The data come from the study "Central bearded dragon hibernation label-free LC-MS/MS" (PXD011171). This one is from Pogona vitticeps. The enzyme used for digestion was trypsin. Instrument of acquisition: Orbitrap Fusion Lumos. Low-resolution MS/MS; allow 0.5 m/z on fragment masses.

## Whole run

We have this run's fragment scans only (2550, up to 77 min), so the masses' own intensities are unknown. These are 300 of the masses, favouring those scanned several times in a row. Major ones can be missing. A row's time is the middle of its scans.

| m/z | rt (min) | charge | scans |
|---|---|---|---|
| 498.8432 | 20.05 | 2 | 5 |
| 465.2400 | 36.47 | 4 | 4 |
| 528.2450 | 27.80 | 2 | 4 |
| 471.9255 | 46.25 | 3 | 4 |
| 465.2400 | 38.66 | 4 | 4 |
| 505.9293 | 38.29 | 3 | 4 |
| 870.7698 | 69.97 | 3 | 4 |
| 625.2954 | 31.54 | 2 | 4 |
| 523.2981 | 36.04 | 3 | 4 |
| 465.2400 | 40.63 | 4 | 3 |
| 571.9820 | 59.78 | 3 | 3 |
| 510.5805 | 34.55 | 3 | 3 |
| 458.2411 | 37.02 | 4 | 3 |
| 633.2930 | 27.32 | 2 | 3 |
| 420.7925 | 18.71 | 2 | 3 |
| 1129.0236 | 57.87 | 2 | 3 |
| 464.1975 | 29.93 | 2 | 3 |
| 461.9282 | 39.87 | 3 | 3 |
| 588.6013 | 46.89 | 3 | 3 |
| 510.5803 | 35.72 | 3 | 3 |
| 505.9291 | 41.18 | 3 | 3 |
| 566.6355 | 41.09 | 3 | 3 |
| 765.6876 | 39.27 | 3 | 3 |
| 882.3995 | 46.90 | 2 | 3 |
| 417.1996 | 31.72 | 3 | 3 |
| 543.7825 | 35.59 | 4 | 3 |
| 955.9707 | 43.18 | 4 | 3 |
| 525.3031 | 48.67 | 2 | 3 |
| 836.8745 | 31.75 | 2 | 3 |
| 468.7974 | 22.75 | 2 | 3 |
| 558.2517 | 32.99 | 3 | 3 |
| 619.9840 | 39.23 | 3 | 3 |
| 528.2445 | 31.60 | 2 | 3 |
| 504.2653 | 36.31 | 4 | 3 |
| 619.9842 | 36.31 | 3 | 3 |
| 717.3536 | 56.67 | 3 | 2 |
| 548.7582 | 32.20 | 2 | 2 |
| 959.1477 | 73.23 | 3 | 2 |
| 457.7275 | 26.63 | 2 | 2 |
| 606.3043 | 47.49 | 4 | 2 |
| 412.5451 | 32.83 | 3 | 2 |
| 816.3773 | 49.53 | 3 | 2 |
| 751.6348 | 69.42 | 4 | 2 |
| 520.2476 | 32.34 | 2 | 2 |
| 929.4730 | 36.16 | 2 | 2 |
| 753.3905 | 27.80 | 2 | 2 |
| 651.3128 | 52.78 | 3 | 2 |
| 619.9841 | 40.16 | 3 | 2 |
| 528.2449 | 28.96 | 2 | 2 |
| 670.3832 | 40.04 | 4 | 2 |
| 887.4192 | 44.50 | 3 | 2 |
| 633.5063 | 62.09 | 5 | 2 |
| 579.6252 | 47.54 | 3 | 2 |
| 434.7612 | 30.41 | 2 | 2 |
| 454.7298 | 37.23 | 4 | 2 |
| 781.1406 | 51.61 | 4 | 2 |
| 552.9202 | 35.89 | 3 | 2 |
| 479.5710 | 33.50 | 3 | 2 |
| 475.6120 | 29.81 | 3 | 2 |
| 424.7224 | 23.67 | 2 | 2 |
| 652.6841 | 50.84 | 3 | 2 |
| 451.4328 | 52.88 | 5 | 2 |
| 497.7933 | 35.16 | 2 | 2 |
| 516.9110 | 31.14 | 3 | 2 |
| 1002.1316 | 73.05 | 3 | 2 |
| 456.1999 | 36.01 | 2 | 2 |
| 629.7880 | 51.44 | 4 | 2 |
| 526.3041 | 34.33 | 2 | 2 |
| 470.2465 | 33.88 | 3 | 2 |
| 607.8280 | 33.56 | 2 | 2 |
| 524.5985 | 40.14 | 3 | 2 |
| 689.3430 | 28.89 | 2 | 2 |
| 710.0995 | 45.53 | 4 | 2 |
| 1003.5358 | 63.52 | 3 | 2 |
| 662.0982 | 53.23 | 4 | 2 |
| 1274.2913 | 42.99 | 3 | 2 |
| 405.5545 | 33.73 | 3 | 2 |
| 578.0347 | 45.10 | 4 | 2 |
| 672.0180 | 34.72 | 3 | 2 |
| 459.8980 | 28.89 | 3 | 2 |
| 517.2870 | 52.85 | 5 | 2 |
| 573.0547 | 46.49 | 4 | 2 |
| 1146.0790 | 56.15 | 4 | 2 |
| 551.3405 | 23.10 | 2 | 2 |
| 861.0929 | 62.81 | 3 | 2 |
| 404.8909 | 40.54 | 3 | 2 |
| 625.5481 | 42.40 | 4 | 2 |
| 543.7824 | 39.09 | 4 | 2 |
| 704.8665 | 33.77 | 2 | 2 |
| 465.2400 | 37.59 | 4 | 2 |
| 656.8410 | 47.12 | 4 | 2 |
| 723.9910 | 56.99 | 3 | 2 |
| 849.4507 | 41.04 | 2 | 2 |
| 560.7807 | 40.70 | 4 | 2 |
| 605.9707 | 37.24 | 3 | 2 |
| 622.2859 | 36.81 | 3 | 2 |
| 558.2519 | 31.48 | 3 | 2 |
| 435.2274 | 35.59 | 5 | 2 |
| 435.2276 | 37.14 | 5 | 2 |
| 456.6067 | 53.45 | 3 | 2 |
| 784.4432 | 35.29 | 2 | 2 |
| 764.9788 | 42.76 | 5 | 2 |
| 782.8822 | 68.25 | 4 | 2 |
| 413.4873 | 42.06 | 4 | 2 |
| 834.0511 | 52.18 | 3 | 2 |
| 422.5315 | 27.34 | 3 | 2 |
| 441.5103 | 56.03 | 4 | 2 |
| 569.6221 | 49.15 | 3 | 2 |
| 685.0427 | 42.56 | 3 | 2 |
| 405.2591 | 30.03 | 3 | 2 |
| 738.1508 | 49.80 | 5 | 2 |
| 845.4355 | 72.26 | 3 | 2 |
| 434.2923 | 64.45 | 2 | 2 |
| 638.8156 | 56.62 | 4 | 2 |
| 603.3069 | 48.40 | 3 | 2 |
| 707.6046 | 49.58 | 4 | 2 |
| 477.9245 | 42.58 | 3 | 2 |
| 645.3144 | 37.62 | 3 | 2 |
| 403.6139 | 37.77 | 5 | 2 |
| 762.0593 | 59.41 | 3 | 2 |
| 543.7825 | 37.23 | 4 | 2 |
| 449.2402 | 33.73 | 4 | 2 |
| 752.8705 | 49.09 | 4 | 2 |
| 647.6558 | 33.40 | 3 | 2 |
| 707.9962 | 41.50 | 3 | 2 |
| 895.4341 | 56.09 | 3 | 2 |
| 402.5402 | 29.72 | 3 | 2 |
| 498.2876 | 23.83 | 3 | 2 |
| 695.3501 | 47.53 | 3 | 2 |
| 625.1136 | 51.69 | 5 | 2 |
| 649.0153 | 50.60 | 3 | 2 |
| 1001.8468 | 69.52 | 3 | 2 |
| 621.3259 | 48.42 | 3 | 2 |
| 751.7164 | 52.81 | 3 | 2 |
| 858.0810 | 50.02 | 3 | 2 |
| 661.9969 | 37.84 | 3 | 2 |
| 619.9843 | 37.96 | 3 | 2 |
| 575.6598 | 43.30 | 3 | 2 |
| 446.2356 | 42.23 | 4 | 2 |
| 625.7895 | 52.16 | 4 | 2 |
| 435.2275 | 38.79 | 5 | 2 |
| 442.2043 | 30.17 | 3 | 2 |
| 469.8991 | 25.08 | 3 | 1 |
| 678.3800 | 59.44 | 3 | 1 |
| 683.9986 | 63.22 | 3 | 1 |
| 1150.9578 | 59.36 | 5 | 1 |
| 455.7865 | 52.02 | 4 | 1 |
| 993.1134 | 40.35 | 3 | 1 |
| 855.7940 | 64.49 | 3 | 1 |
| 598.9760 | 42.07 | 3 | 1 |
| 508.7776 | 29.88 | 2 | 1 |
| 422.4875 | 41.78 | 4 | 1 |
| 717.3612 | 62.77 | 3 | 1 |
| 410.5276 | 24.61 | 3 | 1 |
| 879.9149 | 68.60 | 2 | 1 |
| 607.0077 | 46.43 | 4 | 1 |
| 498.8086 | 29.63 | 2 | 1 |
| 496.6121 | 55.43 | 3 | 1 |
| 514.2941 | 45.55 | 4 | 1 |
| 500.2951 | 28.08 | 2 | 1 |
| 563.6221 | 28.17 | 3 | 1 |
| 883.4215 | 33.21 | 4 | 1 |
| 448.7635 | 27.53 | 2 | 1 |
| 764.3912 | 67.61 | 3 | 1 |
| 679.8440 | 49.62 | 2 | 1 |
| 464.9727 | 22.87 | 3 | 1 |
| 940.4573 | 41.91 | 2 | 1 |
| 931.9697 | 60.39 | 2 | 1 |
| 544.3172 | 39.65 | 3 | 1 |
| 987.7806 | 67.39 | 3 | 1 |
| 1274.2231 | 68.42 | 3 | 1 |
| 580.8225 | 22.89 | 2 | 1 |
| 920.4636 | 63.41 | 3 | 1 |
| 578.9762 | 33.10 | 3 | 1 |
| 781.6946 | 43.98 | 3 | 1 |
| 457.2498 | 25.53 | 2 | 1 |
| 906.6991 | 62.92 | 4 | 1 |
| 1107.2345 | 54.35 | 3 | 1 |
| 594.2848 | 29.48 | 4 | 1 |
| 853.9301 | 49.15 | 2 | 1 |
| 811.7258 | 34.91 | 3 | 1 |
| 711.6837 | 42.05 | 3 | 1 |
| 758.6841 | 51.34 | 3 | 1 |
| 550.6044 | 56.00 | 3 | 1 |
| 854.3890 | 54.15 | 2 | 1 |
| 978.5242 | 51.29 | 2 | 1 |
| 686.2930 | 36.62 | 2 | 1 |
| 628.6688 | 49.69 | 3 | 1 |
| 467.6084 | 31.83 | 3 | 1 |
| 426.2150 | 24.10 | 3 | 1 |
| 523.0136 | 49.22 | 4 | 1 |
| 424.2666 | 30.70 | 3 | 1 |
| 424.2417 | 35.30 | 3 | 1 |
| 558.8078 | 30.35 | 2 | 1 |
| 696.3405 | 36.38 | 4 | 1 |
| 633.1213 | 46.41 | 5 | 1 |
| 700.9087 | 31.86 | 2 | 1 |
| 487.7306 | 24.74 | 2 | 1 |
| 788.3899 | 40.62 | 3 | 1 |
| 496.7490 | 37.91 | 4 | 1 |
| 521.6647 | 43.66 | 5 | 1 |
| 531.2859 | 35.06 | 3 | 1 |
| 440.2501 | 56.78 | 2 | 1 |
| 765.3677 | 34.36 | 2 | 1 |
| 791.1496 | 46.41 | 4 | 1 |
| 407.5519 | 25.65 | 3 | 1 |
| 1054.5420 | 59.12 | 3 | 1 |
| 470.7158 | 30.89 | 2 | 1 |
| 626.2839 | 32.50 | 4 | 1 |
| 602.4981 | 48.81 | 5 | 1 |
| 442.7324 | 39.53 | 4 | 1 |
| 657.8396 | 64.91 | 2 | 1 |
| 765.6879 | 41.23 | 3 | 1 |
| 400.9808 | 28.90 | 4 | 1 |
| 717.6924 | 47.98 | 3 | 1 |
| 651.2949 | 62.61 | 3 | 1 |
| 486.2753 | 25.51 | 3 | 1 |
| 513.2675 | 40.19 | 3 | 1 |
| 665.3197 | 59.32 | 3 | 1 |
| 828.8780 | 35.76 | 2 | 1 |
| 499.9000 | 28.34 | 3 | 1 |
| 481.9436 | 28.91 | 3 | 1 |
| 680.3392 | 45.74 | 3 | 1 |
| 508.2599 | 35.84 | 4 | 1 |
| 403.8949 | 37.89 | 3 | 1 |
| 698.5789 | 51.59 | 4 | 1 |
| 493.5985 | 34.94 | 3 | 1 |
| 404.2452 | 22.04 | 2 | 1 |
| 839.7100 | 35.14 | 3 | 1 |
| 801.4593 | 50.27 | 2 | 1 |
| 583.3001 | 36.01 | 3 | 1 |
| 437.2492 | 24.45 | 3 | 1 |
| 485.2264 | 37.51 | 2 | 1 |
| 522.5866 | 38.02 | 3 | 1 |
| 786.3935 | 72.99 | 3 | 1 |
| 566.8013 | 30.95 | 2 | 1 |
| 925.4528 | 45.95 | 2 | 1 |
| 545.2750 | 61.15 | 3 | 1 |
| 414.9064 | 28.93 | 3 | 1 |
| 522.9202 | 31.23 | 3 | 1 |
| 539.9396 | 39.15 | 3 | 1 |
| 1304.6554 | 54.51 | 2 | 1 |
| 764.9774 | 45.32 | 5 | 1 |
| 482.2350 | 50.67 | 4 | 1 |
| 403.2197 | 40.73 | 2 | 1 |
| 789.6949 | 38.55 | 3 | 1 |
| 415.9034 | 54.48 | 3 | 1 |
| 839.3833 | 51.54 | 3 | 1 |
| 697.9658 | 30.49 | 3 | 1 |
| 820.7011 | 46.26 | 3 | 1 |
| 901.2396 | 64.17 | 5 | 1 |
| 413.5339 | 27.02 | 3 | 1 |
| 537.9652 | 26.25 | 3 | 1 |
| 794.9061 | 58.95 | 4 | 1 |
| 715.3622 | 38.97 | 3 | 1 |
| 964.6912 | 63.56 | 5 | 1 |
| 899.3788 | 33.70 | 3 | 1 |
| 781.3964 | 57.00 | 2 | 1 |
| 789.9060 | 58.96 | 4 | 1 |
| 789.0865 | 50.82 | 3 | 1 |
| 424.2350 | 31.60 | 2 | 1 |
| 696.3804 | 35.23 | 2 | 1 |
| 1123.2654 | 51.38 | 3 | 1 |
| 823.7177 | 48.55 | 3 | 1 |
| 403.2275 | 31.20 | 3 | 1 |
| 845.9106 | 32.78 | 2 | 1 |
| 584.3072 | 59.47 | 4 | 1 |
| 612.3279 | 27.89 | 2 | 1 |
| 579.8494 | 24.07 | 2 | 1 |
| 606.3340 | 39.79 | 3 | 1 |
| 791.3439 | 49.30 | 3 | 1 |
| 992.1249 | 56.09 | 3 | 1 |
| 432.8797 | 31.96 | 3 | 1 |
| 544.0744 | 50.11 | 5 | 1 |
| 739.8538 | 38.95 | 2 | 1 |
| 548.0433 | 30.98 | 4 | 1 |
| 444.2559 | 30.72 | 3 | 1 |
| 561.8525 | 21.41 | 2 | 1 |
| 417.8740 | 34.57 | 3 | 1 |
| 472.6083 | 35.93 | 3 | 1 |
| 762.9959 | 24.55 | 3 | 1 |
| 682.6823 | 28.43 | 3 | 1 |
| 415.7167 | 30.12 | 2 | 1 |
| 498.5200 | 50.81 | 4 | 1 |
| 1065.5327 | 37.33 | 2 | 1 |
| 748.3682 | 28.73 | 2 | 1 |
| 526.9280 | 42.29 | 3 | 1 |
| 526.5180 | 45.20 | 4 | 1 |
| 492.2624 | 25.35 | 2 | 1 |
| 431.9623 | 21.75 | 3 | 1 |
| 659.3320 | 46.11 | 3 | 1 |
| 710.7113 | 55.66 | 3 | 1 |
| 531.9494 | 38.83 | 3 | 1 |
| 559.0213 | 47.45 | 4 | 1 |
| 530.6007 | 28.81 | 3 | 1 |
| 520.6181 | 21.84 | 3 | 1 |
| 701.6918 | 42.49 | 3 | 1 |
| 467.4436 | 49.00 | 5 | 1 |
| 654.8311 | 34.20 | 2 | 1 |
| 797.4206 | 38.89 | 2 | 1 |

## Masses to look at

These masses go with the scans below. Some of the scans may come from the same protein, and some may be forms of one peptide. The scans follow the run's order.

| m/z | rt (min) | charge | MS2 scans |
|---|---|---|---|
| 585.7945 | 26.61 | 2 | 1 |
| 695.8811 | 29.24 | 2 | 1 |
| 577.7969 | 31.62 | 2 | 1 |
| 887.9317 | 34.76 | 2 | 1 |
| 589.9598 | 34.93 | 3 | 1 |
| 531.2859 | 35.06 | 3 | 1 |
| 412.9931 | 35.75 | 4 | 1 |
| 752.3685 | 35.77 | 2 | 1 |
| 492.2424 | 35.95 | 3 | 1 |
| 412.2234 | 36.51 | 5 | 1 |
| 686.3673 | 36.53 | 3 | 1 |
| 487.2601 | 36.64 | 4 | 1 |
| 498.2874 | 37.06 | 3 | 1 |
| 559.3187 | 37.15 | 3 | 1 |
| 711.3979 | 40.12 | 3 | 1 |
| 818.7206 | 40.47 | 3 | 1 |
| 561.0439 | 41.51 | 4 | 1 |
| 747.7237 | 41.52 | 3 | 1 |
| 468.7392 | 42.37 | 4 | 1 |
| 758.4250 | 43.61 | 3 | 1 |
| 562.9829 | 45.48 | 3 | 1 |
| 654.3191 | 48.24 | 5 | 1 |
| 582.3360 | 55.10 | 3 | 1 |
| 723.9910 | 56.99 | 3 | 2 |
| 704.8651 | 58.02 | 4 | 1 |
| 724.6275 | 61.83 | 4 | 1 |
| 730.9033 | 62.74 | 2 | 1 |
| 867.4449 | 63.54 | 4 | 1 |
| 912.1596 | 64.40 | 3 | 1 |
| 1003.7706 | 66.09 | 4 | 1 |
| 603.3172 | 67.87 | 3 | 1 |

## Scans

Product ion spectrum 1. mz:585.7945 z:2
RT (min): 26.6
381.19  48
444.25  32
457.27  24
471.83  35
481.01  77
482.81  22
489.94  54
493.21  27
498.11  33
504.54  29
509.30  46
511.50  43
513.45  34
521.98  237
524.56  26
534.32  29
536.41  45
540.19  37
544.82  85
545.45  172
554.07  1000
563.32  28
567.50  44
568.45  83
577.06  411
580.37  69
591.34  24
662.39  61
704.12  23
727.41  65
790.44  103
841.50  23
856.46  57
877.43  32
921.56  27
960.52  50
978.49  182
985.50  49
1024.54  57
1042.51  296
Candidate peptides:
1. KGEEFAKSM[Oxidation]K 99%
Protein: Malate dehydrogenase (MDH2, A0ABM5EMH6)
Assignments: 577.06 [prec-18^2] | 1042.51 [y9] | 521.98 [y9^2] | 790.44 [b7] | 580.37 [y5] | 727.41 [y6] | 662.39 [b6] | 856.46 [y7] | 985.50 [y8] | 381.19 [y3] | 509.30 [y4] | 877.43 [b8] | 444.25 [b4] | 591.34 [b5]

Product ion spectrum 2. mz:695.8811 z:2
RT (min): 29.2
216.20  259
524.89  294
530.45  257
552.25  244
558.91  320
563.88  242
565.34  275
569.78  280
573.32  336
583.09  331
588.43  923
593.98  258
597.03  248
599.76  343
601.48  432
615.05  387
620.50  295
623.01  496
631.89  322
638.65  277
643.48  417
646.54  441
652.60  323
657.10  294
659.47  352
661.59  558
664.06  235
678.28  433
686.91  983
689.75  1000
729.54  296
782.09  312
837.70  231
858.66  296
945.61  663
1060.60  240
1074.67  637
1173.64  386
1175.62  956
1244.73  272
Candidate peptides:
1. SKTESEKAAQLAK 99%
Protein: Calpastatin (CAST, A0A6J0TK89)
Assignments: 686.91 [prec-18^2] | 1175.62 [y11] | 588.43 [y11^2] | 945.61 [y9] | 1074.67 [y10] | 623.01 [b12^2] | 601.48 [y6] | 1173.64 [b11] | 652.60 [y12^2] | 729.54 [y7] | 858.66 [y8] | 1244.73 [b12] | 216.20 [b2] | 530.45 [y5] | 1060.60 [b10]

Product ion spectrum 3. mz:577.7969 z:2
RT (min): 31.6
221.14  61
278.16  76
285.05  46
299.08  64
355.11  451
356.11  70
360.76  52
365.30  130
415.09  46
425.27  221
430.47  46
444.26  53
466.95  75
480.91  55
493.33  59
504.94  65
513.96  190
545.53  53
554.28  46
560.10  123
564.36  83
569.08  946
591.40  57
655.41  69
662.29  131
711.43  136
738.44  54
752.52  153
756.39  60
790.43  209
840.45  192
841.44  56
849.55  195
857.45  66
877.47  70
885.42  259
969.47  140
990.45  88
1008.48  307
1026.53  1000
Compared with scan 1, this peptide measures about 16.00 Da lighter. Recurring here: that scan's b4, b5, b6, b7 and b8. Moved by the same mass: that scan's y3 to 365.30, y4 to 493.33, y5 to 564.36, y6 to 711.43, y7 to 840.45.
Candidate peptides:
1. KGEEFAKSMK 99%
Protein: Malate dehydrogenase (MDH2, A0ABM5EMH6)
Assignments: 1026.53 [y9] | 569.08 [prec-18^2] | 1008.48 [b9] | 790.43 [b7] | 849.55 [a8] | 840.45 [y7] | 513.96 [y9^2] | 969.47 [y8] | 711.43 [y6] | 662.29 [b6] | 365.30 [y3] | 990.45 [b9-18] | 564.36 [y5] | 278.16 [y2] | 877.47 [b8] | 493.33 [y4] | 591.40 [b5] | 841.44 [y7+i] | 444.26 [b4]

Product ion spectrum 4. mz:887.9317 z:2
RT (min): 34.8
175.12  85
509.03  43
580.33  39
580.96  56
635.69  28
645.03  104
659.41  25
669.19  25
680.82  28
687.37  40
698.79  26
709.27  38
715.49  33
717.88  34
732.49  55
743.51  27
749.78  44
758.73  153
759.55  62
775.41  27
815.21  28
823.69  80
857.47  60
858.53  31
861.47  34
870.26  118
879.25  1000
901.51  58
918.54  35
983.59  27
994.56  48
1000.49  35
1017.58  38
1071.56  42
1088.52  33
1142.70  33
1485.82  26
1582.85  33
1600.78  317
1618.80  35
Candidate peptides:
1. EEVEEAAVGESAKRDR 99%
Protein: Sarcalumenin isoform X1 (SRL, A0ABM5F115)
Assignments: 879.25 [prec-18^2] | 1600.78 [b15] | 758.73 [y14^2] | 645.03 [y12^2] | 175.12 [y1] | 823.69 [y15^2] | 857.47 [b8] | 901.51 [y8-17] | 732.49 [y6] | 1071.56 [y10-17] | 687.37 [b6] | 580.33 [y11^2] | 1017.58 [y9] | 1000.49 [y9-17] | 918.54 [y8] | 861.47 [y7] | 1142.70 [y11-17] | 1088.52 [y10] | 1582.85 [b15-18] | 715.49 [y6-17] | 858.53 [b8+i] | 743.51 [b14^2] | 1485.82 [b14] | 659.41 [a6] | 669.19 [b6-18]

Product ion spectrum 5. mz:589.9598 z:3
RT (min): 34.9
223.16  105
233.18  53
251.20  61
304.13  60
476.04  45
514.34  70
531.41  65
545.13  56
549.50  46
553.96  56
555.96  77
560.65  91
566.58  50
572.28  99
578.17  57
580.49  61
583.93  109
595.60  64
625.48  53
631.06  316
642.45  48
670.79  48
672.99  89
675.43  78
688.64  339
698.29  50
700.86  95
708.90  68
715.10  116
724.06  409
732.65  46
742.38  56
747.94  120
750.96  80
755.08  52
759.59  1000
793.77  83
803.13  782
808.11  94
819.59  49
Candidate peptides:
1. YSAADAQVTADESKRR 99%
Protein: Titin (TTN, A0ABM5EUM0)
Assignments: 759.59 [y14^2] | 803.13 [y15^2] | 724.06 [y13^2] | 688.64 [y12^2] | 631.06 [y11^2] | 715.10 [y13-18^2] | 583.93 [prec-18^3] | 223.16 [a2] | 675.43 [y5] | 531.41 [y9^2] | 595.60 [y10^2] | 251.20 [b2] | 304.13 [b3-18] | 233.18 [b2-18]

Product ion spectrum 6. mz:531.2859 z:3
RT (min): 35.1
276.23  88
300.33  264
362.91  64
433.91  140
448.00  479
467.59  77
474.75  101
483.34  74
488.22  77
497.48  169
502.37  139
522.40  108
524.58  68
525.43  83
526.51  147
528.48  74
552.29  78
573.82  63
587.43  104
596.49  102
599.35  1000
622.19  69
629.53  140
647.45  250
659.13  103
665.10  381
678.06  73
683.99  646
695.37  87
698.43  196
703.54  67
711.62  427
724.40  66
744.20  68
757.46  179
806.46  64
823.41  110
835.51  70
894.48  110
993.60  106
Candidate peptides:
1. AVKTEEVHVPPETR 99%
Protein: Titin (TTN, A0ABM5EUM0)
Assignments: 599.35 [y5] | 448.00 [b8^2] | 711.62 [y12^2] | 300.33 [y5^2] | 647.45 [y11^2] | 698.43 [y6] | 757.46 [b7] | 497.48 [b9^2] | 502.37 [y4] | 894.48 [b8] | 993.60 [b9] | 659.13 [b12^2] | 474.75 [y12^3] | 276.23 [y2] | 525.43 [prec-18^3] | 488.22 [b9-18^2] | 835.51 [y7]

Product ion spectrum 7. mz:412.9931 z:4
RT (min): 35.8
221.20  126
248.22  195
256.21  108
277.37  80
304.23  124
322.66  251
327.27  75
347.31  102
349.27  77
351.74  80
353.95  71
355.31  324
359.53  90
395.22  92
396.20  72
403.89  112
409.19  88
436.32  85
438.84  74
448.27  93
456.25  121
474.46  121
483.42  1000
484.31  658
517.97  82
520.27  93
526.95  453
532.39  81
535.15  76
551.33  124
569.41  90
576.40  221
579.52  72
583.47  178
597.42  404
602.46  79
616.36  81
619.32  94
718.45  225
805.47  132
Candidate peptides:
1. RVVELSPERHVVTK 99%
Protein: Titin (TTN, A0ABM5EUM0)
Assignments: 483.42 [y8^2] | 526.95 [y9^2] | 597.42 [b5] | 355.31 [b3] | 322.66 [y8^3] | 248.22 [y2] | 583.47 [y5 or y10^2] | 474.46 [y8-18^2] | 456.25 [b8^2 or a4] | 256.21 [b2] | 347.31 [y3] | 569.41 [a5] | 517.97 [y9-18^2] | 351.74 [y9^3] | 602.46 [b10^2] | 327.27 [a3] | 579.52 [b5-18]

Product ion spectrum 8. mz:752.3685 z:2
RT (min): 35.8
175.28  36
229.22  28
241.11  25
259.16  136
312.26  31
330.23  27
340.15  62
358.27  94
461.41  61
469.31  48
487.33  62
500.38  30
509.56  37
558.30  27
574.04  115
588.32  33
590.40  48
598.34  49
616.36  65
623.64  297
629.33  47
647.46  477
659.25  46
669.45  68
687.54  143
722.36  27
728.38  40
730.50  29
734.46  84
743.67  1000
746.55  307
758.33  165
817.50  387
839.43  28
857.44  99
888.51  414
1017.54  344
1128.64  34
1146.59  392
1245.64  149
Relative to scan 4, the neutral mass is about 271.13 Da lighter. The peaks in common include that scan's b6, b8 and y1. Moved by the same mass: scan 4's y6 to 461.41 (y4 here), y7 to 590.40 (y5 here), y8 to 647.46 (y6 here), y9 to 746.55 (y7 here), y10 to 817.50 (y8 here).
Candidate peptides:
1. EEVEEAAVGESAKR 99%
Protein: Sarcalumenin isoform X1 (SRL, A0ABM5F115)
Assignments: 743.67 [prec-18^2] | 647.46 [y6] | 888.51 [y9] | 1146.59 [y11] | 817.50 [y8] | 1017.54 [y10] | 746.55 [y7] | 623.64 [y12^2] | 758.33 [b7] | 1245.64 [y12] | 687.54 [b6] | 259.16 [b2] | 574.04 [y11^2] | 857.44 [b8] | 358.27 [b3] | 669.45 [b6-18] | 616.36 [b5] | 487.33 [b4] | 340.15 [b3-18] | 461.41 [y4] | 598.34 [b5-18] | 590.40 [y5] | 469.31 [b4-18] | 629.33 [y6-18] | 659.25 [a6] | 728.38 [y7-18] | 509.56 [y10^2] | 175.28 [y1] | 1128.64 [y11-18] | 588.32 [a5] | 500.38 [y10-18^2] | 730.50 [a7] | 839.43 [b8-18] | 330.23 [a3] | 241.11 [b2-18]

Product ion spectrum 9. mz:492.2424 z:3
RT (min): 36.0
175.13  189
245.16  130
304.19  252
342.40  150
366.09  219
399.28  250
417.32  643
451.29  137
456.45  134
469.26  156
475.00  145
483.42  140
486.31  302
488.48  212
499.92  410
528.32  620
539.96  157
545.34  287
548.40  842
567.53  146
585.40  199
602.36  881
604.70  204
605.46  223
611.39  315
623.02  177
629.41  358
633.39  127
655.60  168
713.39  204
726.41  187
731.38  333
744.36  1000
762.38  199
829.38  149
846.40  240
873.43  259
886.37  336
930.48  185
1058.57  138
Candidate peptides:
1. RLEETDEGQLER 99%
Protein: Titin (TTN, A0ABM5EUM0)
Assignments: 744.36 [b6] | 602.36 [y5] | 417.32 [y3] | 528.32 [b4] | 629.41 [b5] | 731.38 [y6] | 611.39 [b5-18] | 486.31 [prec-18^3] | 545.34 [y4] | 873.43 [b7] | 304.19 [y2] | 399.28 [b3] | 846.40 [y7] | 366.09 [y6^2] | 713.39 [y6-18] | 585.40 [y5-17] | 175.13 [y1] | 726.41 [b6-18] | 930.48 [b8] | 829.38 [y7-17] | 1058.57 [b9]

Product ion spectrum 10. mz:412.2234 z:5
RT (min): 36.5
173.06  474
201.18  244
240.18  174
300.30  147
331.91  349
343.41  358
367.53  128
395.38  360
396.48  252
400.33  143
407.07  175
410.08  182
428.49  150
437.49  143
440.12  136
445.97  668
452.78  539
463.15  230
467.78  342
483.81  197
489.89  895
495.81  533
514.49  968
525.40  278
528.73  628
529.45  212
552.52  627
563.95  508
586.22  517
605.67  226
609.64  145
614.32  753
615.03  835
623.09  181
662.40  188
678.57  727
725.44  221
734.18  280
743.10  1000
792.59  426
Candidate peptides:
1. TAETAVEKTVHVEHPRPR 99%
Protein: Titin (TTN, A0ABM5EUM0)
Assignments: 743.10 [y12^2] | 514.49 [y8^2] | 614.32 [y10^2] | 678.57 [y11^2] | 445.97 [y7^2] | 528.73 [y13^3] | 552.52 [y14^3] | 452.78 [y11^3] | 495.81 [y12^3] | 586.22 [y15^3] | 563.95 [y9^2] | 173.06 [b2] | 792.59 [y13^2] | 331.91 [y5^2] | 525.40 [y4] | 662.40 [y5] | 410.08 [y10^3 or y3-18] | 428.49 [y3]

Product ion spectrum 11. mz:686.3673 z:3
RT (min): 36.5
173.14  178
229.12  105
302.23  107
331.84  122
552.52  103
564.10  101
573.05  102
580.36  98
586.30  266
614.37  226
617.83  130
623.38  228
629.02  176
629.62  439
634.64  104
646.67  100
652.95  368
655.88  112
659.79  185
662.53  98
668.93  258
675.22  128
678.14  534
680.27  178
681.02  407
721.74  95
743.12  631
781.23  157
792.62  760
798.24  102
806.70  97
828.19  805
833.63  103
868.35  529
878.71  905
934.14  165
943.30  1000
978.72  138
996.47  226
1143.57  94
Same neutral mass as scan 10, in a different charge state and at about the same time. Shared peaks include that scan's y5^2, y9^2, y10^2, y11^2, y12^2, y13^2, y14^3 and y15^3.
Candidate peptides:
1. TAETAVEKTVHVEHPRPR 99%
Protein: Titin (TTN, A0ABM5EUM0)
Assignments: 943.30 [y16^2] | 878.71 [y15^2] | 828.19 [y14^2] | 792.62 [y13^2] | 743.12 [y12^2] | 678.14 [y11^2] | 652.95 [y17^3] | 586.30 [y15^3] | 614.37 [y10^2] | 173.14 [b2] | 978.72 [y17^2] | 331.84 [y5^2] | 302.23 [b3] | 552.52 [y14^3] | 564.10 [y9^2] | 662.53 [y5] | 806.70 [b15-18^2]

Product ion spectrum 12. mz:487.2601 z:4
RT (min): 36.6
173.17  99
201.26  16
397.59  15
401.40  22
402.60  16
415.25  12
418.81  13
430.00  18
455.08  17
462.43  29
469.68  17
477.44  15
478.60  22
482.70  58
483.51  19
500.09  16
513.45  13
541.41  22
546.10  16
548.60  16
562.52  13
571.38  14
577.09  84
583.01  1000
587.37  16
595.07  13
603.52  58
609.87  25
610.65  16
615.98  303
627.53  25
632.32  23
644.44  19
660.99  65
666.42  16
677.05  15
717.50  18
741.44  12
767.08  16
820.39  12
Candidate peptides:
1. TVGRVIDNDRPEGSKFR 99%
Protein: Cadherin-13 (CDH13, A0A6J0UAB1)
Assignments: 583.01 [y15^3] | 615.98 [y16^3] | 173.17 [a2] | 660.99 [y11^2] | 478.60 [y12^3]

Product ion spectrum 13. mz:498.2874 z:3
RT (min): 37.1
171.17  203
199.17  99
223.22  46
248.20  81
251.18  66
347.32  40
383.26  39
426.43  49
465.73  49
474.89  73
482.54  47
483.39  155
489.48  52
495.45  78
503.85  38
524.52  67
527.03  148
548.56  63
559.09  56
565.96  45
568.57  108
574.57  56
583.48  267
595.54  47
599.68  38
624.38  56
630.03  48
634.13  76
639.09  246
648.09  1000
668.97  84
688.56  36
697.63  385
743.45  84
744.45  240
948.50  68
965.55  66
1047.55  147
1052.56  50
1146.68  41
Compared with scan 7, this peptide measures about 156.10 Da lighter. Recurring here: that scan's y2, y3, y8^2 and y9^2. Moved by the same mass, divided by the ion's charge: scan 7's b3 to 199.17 (b2 here), b10^2 to 524.52 (b9^2 here).
Candidate peptides:
1. VVELSPERHVVTK 99%
Protein: Titin (TTN, A0ABM5EUM0)
Assignments: 648.09 [y11^2] | 697.63 [y12^2] | 583.48 [y10^2 or y5] | 639.09 [y11-18^2] | 171.17 [a2] | 483.39 [y8^2] | 527.03 [y9^2] | 1047.55 [b9] | 199.17 [b2] | 248.20 [y2] | 948.50 [y8-17] | 524.52 [b9^2] | 965.55 [y8] | 1052.56 [y9] | 1146.68 [b10] | 347.32 [y3] | 688.56 [y12-18^2]

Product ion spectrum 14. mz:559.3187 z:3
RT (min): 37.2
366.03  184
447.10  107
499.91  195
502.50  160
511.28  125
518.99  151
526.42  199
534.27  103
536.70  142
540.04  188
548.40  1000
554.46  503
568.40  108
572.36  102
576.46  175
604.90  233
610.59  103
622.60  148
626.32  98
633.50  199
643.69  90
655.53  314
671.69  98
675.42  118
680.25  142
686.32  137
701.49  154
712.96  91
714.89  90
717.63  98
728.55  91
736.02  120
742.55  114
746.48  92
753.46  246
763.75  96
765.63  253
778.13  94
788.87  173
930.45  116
Candidate peptides:
1. VAAAKKTEMAVSTQIK 99%
Protein: Titin (TTN, A0ABM5EUM0)
Assignments: 554.46 [y10^2] | 765.63 [b15^2] | 753.46 [y14^2] | 576.46 [y5] | 788.87 [y15^2] | 675.42 [y6] | 930.45 [b9] | 746.48 [y7]

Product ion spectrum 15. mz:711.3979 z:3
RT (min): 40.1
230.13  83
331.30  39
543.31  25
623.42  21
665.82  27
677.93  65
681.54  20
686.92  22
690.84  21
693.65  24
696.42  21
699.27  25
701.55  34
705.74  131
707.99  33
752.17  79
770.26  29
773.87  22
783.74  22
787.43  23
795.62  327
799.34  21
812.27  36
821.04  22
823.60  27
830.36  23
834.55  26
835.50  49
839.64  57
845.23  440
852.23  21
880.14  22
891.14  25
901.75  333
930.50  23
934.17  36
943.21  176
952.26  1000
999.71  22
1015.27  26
Candidate peptides:
1. TKTIVSTAQITQTTQRQAR 99%
Protein: Titin (TTN, A0ABM5EUM0)
Assignments: 952.26 [y17^2] | 845.23 [y15^2] | 901.75 [y16^2] | 795.62 [y14^2] | 943.21 [y17-18^2] | 705.74 [prec-18^3] | 230.13 [b2] | 752.17 [y13^2] | 331.30 [b3] | 701.55 [y12^2] | 665.82 [y11^2] | 543.31 [b5] | 930.50 [b9] | 880.14 [b16^2]

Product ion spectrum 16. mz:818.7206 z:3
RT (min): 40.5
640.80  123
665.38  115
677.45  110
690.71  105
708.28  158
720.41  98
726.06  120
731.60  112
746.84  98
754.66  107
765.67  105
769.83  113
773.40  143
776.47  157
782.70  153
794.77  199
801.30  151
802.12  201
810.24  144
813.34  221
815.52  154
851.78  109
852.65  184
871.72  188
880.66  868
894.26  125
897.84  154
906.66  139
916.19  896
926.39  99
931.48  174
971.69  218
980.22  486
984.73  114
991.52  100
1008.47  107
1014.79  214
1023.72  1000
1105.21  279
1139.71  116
Candidate peptides:
1. SSAYSQAGTGESRPQTPLSEASSR 90%
Protein: Striated muscle preferentially expressed protein kinase isoform X1 (SPEG, A0A6J0TNS4)
Assignments: 1023.72 [y20^2] | 916.19 [y18^2] | 880.66 [y17^2] | 980.22 [y19^2] | 1105.21 [y21^2] | 708.28 [y13^2] | 801.30 [y15^2]

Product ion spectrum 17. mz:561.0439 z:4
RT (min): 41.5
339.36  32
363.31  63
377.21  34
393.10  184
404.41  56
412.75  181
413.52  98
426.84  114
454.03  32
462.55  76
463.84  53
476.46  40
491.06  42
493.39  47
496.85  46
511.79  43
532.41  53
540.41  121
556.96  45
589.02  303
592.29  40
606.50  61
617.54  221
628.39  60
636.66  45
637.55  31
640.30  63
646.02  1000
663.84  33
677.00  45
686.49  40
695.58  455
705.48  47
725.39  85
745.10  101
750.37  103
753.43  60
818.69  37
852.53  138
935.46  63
Candidate peptides:
1. NHKIIFVVGGPGSGKGTQC[Carbamidomethyl]ER 99%
Protein: Adenylate kinase isoenzyme 1 (AK1, A0A6J0TPN0)
Assignments: 646.02 [y13^2] | 695.58 [y14^2] | 589.02 [y11^2] | 617.54 [y12^2] | 393.10 [y11^3] | 852.53 [b7] | 540.41 [y10^2] | 426.84 [b7^2] | 750.37 [y6] | 745.10 [y15^2] | 725.39 [a6] | 935.46 [y8] | 606.50 [b5] | 753.43 [b6] | 493.39 [b4] | 511.79 [y9^2] | 592.29 [y4] | 377.21 [b6^2]

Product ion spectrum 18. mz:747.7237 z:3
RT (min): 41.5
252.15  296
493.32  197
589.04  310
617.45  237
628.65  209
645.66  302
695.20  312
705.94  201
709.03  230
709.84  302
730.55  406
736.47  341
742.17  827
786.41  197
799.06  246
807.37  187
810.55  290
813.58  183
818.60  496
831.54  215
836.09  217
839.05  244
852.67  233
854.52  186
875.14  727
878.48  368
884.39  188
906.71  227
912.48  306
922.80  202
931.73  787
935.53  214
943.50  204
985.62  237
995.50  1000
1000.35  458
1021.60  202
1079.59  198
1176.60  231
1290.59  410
Same neutral mass as scan 17, in a different charge state and at about the same time. The peaks in common include scan 17's b4, b7, y8, y11^2, y12^2, y13^2 and y14^2.
Candidate peptides:
1. NHKIIFVVGGPGSGKGTQC[Carbamidomethyl]ER 99%
Protein: Adenylate kinase isoenzyme 1 (AK1, A0A6J0TPN0)
Assignments: 995.50 [y19^2] | 931.73 [y18^2] | 875.14 [y17^2] | 818.60 [y16^2] | 1290.59 [y13] | 878.48 [y7] | 695.20 [y14^2] | 589.04 [y11^2] | 709.84 [y20^3] | 645.66 [y13^2] | 252.15 [b2] | 617.45 [y12^2] | 852.67 [b7] | 1176.60 [y11] | 935.53 [y8] | 1079.59 [y10] | 493.32 [b4]

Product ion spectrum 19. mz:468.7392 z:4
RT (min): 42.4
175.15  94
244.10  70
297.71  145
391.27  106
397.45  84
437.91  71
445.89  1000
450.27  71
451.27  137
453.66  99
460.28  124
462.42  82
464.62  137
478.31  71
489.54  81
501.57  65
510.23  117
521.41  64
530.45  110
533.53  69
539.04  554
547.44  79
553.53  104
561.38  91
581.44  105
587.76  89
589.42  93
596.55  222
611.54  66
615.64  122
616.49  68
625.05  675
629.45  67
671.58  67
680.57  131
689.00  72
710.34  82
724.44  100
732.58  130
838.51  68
Candidate peptides:
1. SSSFSQGDGEPVILHRR 99%
Protein: Striated muscle preferentially expressed protein kinase isoform X1 (SPEG, A0A6J0TNS4)
Assignments: 445.89 [y7^2] | 625.05 [y11^2] | 539.04 [y9^2] | 596.55 [y10^2] | 451.27 [y3-17] | 464.62 [prec-18^4] | 732.58 [y13^2] | 510.23 [y8^2] | 391.27 [b4-18] | 581.44 [y4] | 175.15 [y1 or b2] | 397.45 [y6^2] | 689.00 [y12^2] | 450.27 [y3-18] | 478.31 [b5-18] | 244.10 [b3-18] | 501.57 [y8-18^2]

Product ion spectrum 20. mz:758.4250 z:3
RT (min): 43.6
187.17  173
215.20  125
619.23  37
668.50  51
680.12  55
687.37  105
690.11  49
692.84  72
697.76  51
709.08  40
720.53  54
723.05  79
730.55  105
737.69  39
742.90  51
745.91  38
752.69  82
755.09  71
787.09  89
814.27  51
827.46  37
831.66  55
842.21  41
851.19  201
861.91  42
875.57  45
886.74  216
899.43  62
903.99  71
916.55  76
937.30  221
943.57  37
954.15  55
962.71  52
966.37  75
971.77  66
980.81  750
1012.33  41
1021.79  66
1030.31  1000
Candidate peptides:
1. TIVSTAQITQTTQRQARIEK 90%
Protein: Titin (TTN, A0ABM5EUM0)
Assignments: 1030.31 [y18^2] | 980.81 [y17^2] | 937.30 [y16^2] | 886.74 [y15^2] | 851.19 [y14^2] | 187.17 [a2] | 215.20 [b2] | 687.37 [b13^2 or y18^3] | 730.55 [y12^2] | 787.09 [y13^2] | 752.69 [prec-18^3] | 680.12 [y11^2] | 814.27 [b8]

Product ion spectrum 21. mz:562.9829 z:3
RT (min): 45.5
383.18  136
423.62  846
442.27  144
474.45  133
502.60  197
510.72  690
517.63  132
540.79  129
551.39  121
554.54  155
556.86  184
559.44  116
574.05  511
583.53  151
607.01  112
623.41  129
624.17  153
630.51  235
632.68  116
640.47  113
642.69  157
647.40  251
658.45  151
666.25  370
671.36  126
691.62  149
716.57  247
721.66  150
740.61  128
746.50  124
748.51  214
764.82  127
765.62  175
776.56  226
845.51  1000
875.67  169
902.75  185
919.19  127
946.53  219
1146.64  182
Candidate peptides:
1. ASPTAISLTPGSSTLKR 99%
Protein: Striated muscle preferentially expressed protein kinase isoform X1 (SPEG, A0A6J0TNS4)
Assignments: 845.51 [y8] | 423.62 [y8^2] | 510.72 [y15^3] | 574.05 [y11^2] | 666.25 [y13^2] | 716.57 [y14^2] | 630.51 [y12^2] | 946.53 [y9] | 748.51 [y7] | 1146.64 [y11] | 383.18 [y11^3] | 764.82 [y15^2]

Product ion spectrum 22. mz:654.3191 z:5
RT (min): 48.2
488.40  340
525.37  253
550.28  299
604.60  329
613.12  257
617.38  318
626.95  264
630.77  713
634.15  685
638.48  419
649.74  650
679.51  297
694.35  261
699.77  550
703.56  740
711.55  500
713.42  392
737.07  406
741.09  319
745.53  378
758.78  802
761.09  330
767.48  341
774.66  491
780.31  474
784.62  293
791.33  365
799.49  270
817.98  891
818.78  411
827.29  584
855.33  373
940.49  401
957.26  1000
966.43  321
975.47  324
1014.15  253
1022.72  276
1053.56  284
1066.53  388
Candidate peptides:
1. YKPANNQIEC[Carbamidomethyl]HPYLTQEKLINYC[Carbamidomethyl]QSR 90%
Protein: Aldo-keto reductase family 1 member B1 isoform X1 (AKR1B1, A0A6J0V4A6)
Assignments: 957.26 [y15^2] | 827.29 [y6 or y13^2] | 638.48 [y15^3] | 940.49 [y7] | 713.42 [y5] | 550.28 [y4] | 1053.56 [y8] | 799.49 [b7-17 or b13-18^2]

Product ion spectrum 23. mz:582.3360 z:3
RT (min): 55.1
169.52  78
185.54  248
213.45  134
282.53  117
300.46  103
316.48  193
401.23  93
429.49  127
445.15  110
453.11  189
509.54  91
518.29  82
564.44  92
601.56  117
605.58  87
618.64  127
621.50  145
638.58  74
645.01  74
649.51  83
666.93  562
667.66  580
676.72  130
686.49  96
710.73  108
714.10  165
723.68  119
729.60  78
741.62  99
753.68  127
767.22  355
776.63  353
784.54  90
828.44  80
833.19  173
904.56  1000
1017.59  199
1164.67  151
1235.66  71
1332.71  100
Candidate peptides:
1. LVSLPAFLPSDSSKKR 99%
Protein: PDZ and LIM domain protein 7 (PDLIM7, A0ABM5FKV2)
Assignments: 904.56 [y8] | 666.93 [y12^2] | 767.22 [y14^2] | 1017.59 [y9] | 453.11 [y8^2] | 1164.67 [y10] | 618.64 [y11^2] | 723.68 [y13^2] | 445.15 [y12^3] | 1332.71 [y12] | 509.54 [y9^2] | 605.58 [b12-18^2 or y5] | 518.29 [y4] | 1235.66 [y11]

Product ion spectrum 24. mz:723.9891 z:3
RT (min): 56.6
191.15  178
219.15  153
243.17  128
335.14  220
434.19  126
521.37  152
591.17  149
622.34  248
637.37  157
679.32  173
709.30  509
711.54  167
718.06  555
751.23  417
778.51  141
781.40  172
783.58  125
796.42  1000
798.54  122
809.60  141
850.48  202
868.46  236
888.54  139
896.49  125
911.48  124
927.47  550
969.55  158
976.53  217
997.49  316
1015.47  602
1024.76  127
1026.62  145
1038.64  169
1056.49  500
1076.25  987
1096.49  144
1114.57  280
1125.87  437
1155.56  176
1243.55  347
Candidate peptides:
1. SMSSMKESFVEMSSTSVMGK 99%
Protein: Titin (TTN, A0ABM5EUM0)
Assignments: 796.42 [y8] | 1015.47 [b9] | 718.06 [prec-18^3] | 927.47 [y9] | 709.30 [y7] | 1056.49 [y10] | 1243.55 [b11] | 997.49 [b9-18] | 1114.57 [b10] | 622.34 [y6] | 868.46 [b8] | 335.14 [y3] | 976.53 [y18^2] | 191.15 [a2] | 1155.56 [y11] | 781.40 [b7] | 219.15 [b2] | 521.37 [y5] | 1096.49 [b10-18] | 434.19 [y4]

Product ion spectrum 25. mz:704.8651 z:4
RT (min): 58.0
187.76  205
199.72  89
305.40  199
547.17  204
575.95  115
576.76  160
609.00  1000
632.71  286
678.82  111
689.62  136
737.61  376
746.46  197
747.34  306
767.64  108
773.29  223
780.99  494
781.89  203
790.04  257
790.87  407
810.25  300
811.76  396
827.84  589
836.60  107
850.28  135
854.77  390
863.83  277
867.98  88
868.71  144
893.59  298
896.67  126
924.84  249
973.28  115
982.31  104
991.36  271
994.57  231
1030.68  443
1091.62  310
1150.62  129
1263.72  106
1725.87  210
Candidate peptides:
1. LLDGHIRETDLLDSFPTGVEPAQHR 90%
Protein: non-specific serine/threonine protein kinase (ALPK3, A0ABM5EWX4)
Assignments: 780.99 [b14-18^2] | 854.77 [b15-18^2] | 1091.62 [y10] | 893.59 [y8] | 632.71 [b11^2] | 863.83 [b15^2] | 991.36 [b18^2] | 790.04 [b14^2] | 994.57 [y9] | 1725.87 [b15] | 746.46 [b13^2] | 1150.62 [b10] | 575.95 [b10^2] | 836.60 [y7] | 1263.72 [b11] | 982.31 [b18-18^2]

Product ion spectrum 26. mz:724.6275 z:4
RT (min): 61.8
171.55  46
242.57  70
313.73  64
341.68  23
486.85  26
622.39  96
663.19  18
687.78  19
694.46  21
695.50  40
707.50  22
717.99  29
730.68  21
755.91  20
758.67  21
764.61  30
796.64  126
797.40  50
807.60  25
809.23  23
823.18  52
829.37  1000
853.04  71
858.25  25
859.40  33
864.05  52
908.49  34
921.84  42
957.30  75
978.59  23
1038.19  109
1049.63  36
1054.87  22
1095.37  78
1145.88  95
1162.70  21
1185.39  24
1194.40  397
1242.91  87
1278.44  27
Candidate peptides:
1. VAAVAPPTLYADYEKEYEREQALIR 99%
Protein: Titin (TTN, A0ABM5EUM0)
Assignments: 1194.40 [y19^2] | 796.64 [y19^3] | 1038.19 [y16^2] | 1145.88 [y18^2] | 1242.91 [y20^2] | 1095.37 [y17^2] | 957.30 [y15^2] | 864.05 [y13^2] | 717.99 [y11^2] | 1278.44 [y21^2] | 707.50 [b8]

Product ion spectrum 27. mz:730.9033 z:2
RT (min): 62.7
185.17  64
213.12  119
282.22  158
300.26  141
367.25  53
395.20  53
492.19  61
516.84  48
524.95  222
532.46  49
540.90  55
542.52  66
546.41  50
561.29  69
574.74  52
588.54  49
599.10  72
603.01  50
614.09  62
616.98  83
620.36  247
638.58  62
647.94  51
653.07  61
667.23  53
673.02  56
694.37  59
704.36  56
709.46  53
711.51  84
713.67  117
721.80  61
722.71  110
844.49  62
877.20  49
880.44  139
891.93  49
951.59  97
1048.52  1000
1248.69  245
Against scan 23, the neutral mass is about 284.19 Da lighter. Shifted by that mass, divided by the ion's charge: scan 23's y8 to 620.36 (y6 here), y9^2 to 367.25 (y7^2 here), y10 to 880.44 (y8 here), y11 to 951.59 (y9 here), y12 to 1048.52 (y10 here).
Candidate peptides:
1. LVSLPAFLPSDSSK 99%
Protein: PDZ and LIM domain protein 7 (PDLIM7, A0ABM5FKV2)
Assignments: 1048.52 [y10] | 620.36 [y6] | 1248.69 [y12] | 524.95 [y10^2] | 282.22 [b3-18] | 300.26 [b3] | 880.44 [y8] | 213.12 [b2] | 722.71 [prec-17^2] | 951.59 [y9] | 185.17 [a2] | 367.25 [y7^2] | 395.20 [b4-18]

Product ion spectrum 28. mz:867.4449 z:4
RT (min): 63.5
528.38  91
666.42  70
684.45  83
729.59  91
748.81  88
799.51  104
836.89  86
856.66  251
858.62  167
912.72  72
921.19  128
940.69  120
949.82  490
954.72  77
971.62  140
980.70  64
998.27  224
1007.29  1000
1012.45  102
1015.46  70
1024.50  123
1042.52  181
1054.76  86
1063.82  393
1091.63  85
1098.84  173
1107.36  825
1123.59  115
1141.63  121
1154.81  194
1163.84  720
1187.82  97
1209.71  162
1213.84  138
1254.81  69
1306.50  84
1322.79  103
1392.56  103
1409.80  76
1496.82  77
Candidate peptides:
1. ATQAGVGVGDWVLSIDGENTSSLTHIEAQNKIR 99%
Protein: PDZ and LIM domain protein 7 (PDLIM7, A0ABM5FKV2)
Assignments: 1007.29 [y18^2] | 1107.36 [y20^2] | 1163.84 [y21^2] | 949.82 [y17^2] | 1063.82 [y19^2] | 856.66 [y15^2 or b10] | 998.27 [y18-18^2] | 1154.81 [y21-18^2] | 1042.52 [b11] | 858.62 [y7] | 1209.71 [y10] | 971.62 [y8] | 921.19 [y16^2] | 1024.50 [b11-18] | 1141.63 [b12] | 940.69 [y17-18^2] | 1123.59 [b12-18] | 799.51 [y14^2] | 1322.79 [y11] | 1392.56 [y25^2] | 729.59 [y6] | 528.38 [b6] | 1054.76 [y19-18^2 or b31-18^3] | 1091.63 [y9-17] | 1306.50 [y23^2] | 684.45 [b8] | 954.72 [y8-17] | 1496.82 [y13] | 1409.80 [y12] | 666.42 [b8-18] | 1254.81 [b13] | 980.70 [y27^3]

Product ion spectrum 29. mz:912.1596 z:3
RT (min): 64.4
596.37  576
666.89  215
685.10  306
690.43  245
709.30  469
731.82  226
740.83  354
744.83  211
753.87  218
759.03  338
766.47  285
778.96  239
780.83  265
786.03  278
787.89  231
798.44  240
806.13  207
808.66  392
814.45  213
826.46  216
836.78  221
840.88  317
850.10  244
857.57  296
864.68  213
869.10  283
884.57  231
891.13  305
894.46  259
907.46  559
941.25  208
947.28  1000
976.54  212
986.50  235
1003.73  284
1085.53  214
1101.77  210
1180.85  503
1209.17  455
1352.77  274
Candidate peptides:
1. GFLGPEQLPDSLKGC[Carbamidomethyl]EVVVIPAGVPR 90%
Protein: Malate dehydrogenase (MDH2, A0ABM5EMH6)
Assignments: 947.28 [y18^2] | 596.37 [y6] | 907.46 [y9] | 1180.85 [y22^2] | 709.30 [y7] | 1209.17 [y23^2] | 808.66 [y8] | 740.83 [y14^2] | 840.88 [y16^2] | 1003.73 [y19^2] | 1352.77 [y13] | 814.45 [a8]

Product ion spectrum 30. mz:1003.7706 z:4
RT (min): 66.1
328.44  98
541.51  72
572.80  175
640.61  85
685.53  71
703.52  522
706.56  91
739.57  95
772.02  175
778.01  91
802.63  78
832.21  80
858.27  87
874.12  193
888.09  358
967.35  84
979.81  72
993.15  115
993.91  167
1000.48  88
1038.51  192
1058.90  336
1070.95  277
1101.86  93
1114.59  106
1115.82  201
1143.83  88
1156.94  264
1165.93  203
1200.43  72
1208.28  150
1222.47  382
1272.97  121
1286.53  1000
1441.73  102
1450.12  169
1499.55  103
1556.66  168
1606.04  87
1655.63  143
Candidate peptides: not identified

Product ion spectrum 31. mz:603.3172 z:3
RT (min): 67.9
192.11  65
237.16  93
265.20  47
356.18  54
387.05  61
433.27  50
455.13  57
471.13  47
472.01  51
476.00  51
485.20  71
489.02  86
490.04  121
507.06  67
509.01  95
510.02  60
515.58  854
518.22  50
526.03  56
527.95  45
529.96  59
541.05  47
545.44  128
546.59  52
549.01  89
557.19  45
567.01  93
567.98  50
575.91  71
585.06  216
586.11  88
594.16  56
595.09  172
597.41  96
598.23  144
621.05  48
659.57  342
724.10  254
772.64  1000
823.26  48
Candidate peptides: unidentified

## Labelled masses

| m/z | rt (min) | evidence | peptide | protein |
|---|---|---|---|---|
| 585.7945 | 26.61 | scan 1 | KGEEFAKSM[Oxidation]K | MDH2 |
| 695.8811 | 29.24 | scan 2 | SKTESEKAAQLAK | CAST |
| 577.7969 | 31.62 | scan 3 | KGEEFAKSMK | MDH2 |
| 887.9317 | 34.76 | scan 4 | EEVEEAAVGESAKRDR | SRL |
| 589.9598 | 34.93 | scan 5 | YSAADAQVTADESKRR | TTN |
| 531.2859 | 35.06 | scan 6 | AVKTEEVHVPPETR | TTN |
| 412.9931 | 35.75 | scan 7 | RVVELSPERHVVTK | TTN |
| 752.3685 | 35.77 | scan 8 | EEVEEAAVGESAKR | SRL |
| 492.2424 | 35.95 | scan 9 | RLEETDEGQLER | TTN |
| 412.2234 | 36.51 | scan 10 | TAETAVEKTVHVEHPRPR | TTN |
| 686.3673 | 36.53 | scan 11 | TAETAVEKTVHVEHPRPR | TTN |
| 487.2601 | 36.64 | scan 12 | TVGRVIDNDRPEGSKFR | CDH13 |
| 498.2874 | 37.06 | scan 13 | VVELSPERHVVTK | TTN |
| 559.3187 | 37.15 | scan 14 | VAAAKKTEMAVSTQIK | TTN |
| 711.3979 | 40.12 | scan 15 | TKTIVSTAQITQTTQRQAR | TTN |
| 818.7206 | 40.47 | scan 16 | SSAYSQAGTGESRPQTPLSEASSR | SPEG |
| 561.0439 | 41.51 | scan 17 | NHKIIFVVGGPGSGKGTQC[Carbamidomethyl]ER | AK1 |
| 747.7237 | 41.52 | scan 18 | NHKIIFVVGGPGSGKGTQC[Carbamidomethyl]ER | AK1 |
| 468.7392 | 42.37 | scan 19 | SSSFSQGDGEPVILHRR | SPEG |
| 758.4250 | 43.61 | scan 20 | TIVSTAQITQTTQRQARIEK | TTN |
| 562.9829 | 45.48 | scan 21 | ASPTAISLTPGSSTLKR | SPEG |
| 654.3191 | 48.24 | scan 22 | YKPANNQIEC[Carbamidomethyl]HPYLTQEKLINYC[Carbamidomethyl]QSR | AKR1B1 |
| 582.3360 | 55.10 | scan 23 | LVSLPAFLPSDSSKKR | PDLIM7 |
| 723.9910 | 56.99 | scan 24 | SMSSMKESFVEMSSTSVMGK | TTN |
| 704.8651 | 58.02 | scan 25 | LLDGHIRETDLLDSFPTGVEPAQHR | ALPK3 |
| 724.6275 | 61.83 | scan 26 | VAAVAPPTLYADYEKEYEREQALIR | TTN |
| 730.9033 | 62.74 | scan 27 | LVSLPAFLPSDSSK | PDLIM7 |
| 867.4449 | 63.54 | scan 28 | ATQAGVGVGDWVLSIDGENTSSLTHIEAQNKIR | PDLIM7 |
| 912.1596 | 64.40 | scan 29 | GFLGPEQLPDSLKGC[Carbamidomethyl]EVVVIPAGVPR | MDH2 |
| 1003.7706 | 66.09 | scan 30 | no label | - |
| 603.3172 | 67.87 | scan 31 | no label | - |

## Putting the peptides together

- Scans 1, 3 and 29: 2 peptides of Malate dehydrogenase (MDH2, A0ABM5EMH6). These scans cover residues 79-104 and 329-338 of its 338 residues.
- Scans 4 and 8: 2 peptides of Sarcalumenin isoform X1 (SRL, A0ABM5F115). These scans cover residues 515-530 of its 981 residues.
- Scans 5, 6, 7, 9, 10, 11, 13, 14, 15, 20, 24 and 26: 11 peptides of Titin (TTN, A0ABM5EUM0). These scans cover residues 205-226, 713-756, 758-775, 1166-1190, 1389-1400, 34217-34232 and 35183-35202 of its 35318 residues.
- Scans 16, 19 and 21: 3 peptides of Striated muscle preferentially expressed protein kinase isoform X1 (SPEG, A0A6J0TNS4). These scans cover residues 383-406, 2250-2266 and 2360-2376 of its 3478 residues.
- Scans 23, 27 and 28: 3 peptides of PDZ and LIM domain protein 7 (PDLIM7, A0ABM5FKV2). These scans cover residues 42-74 and 194-209 of its 520 residues.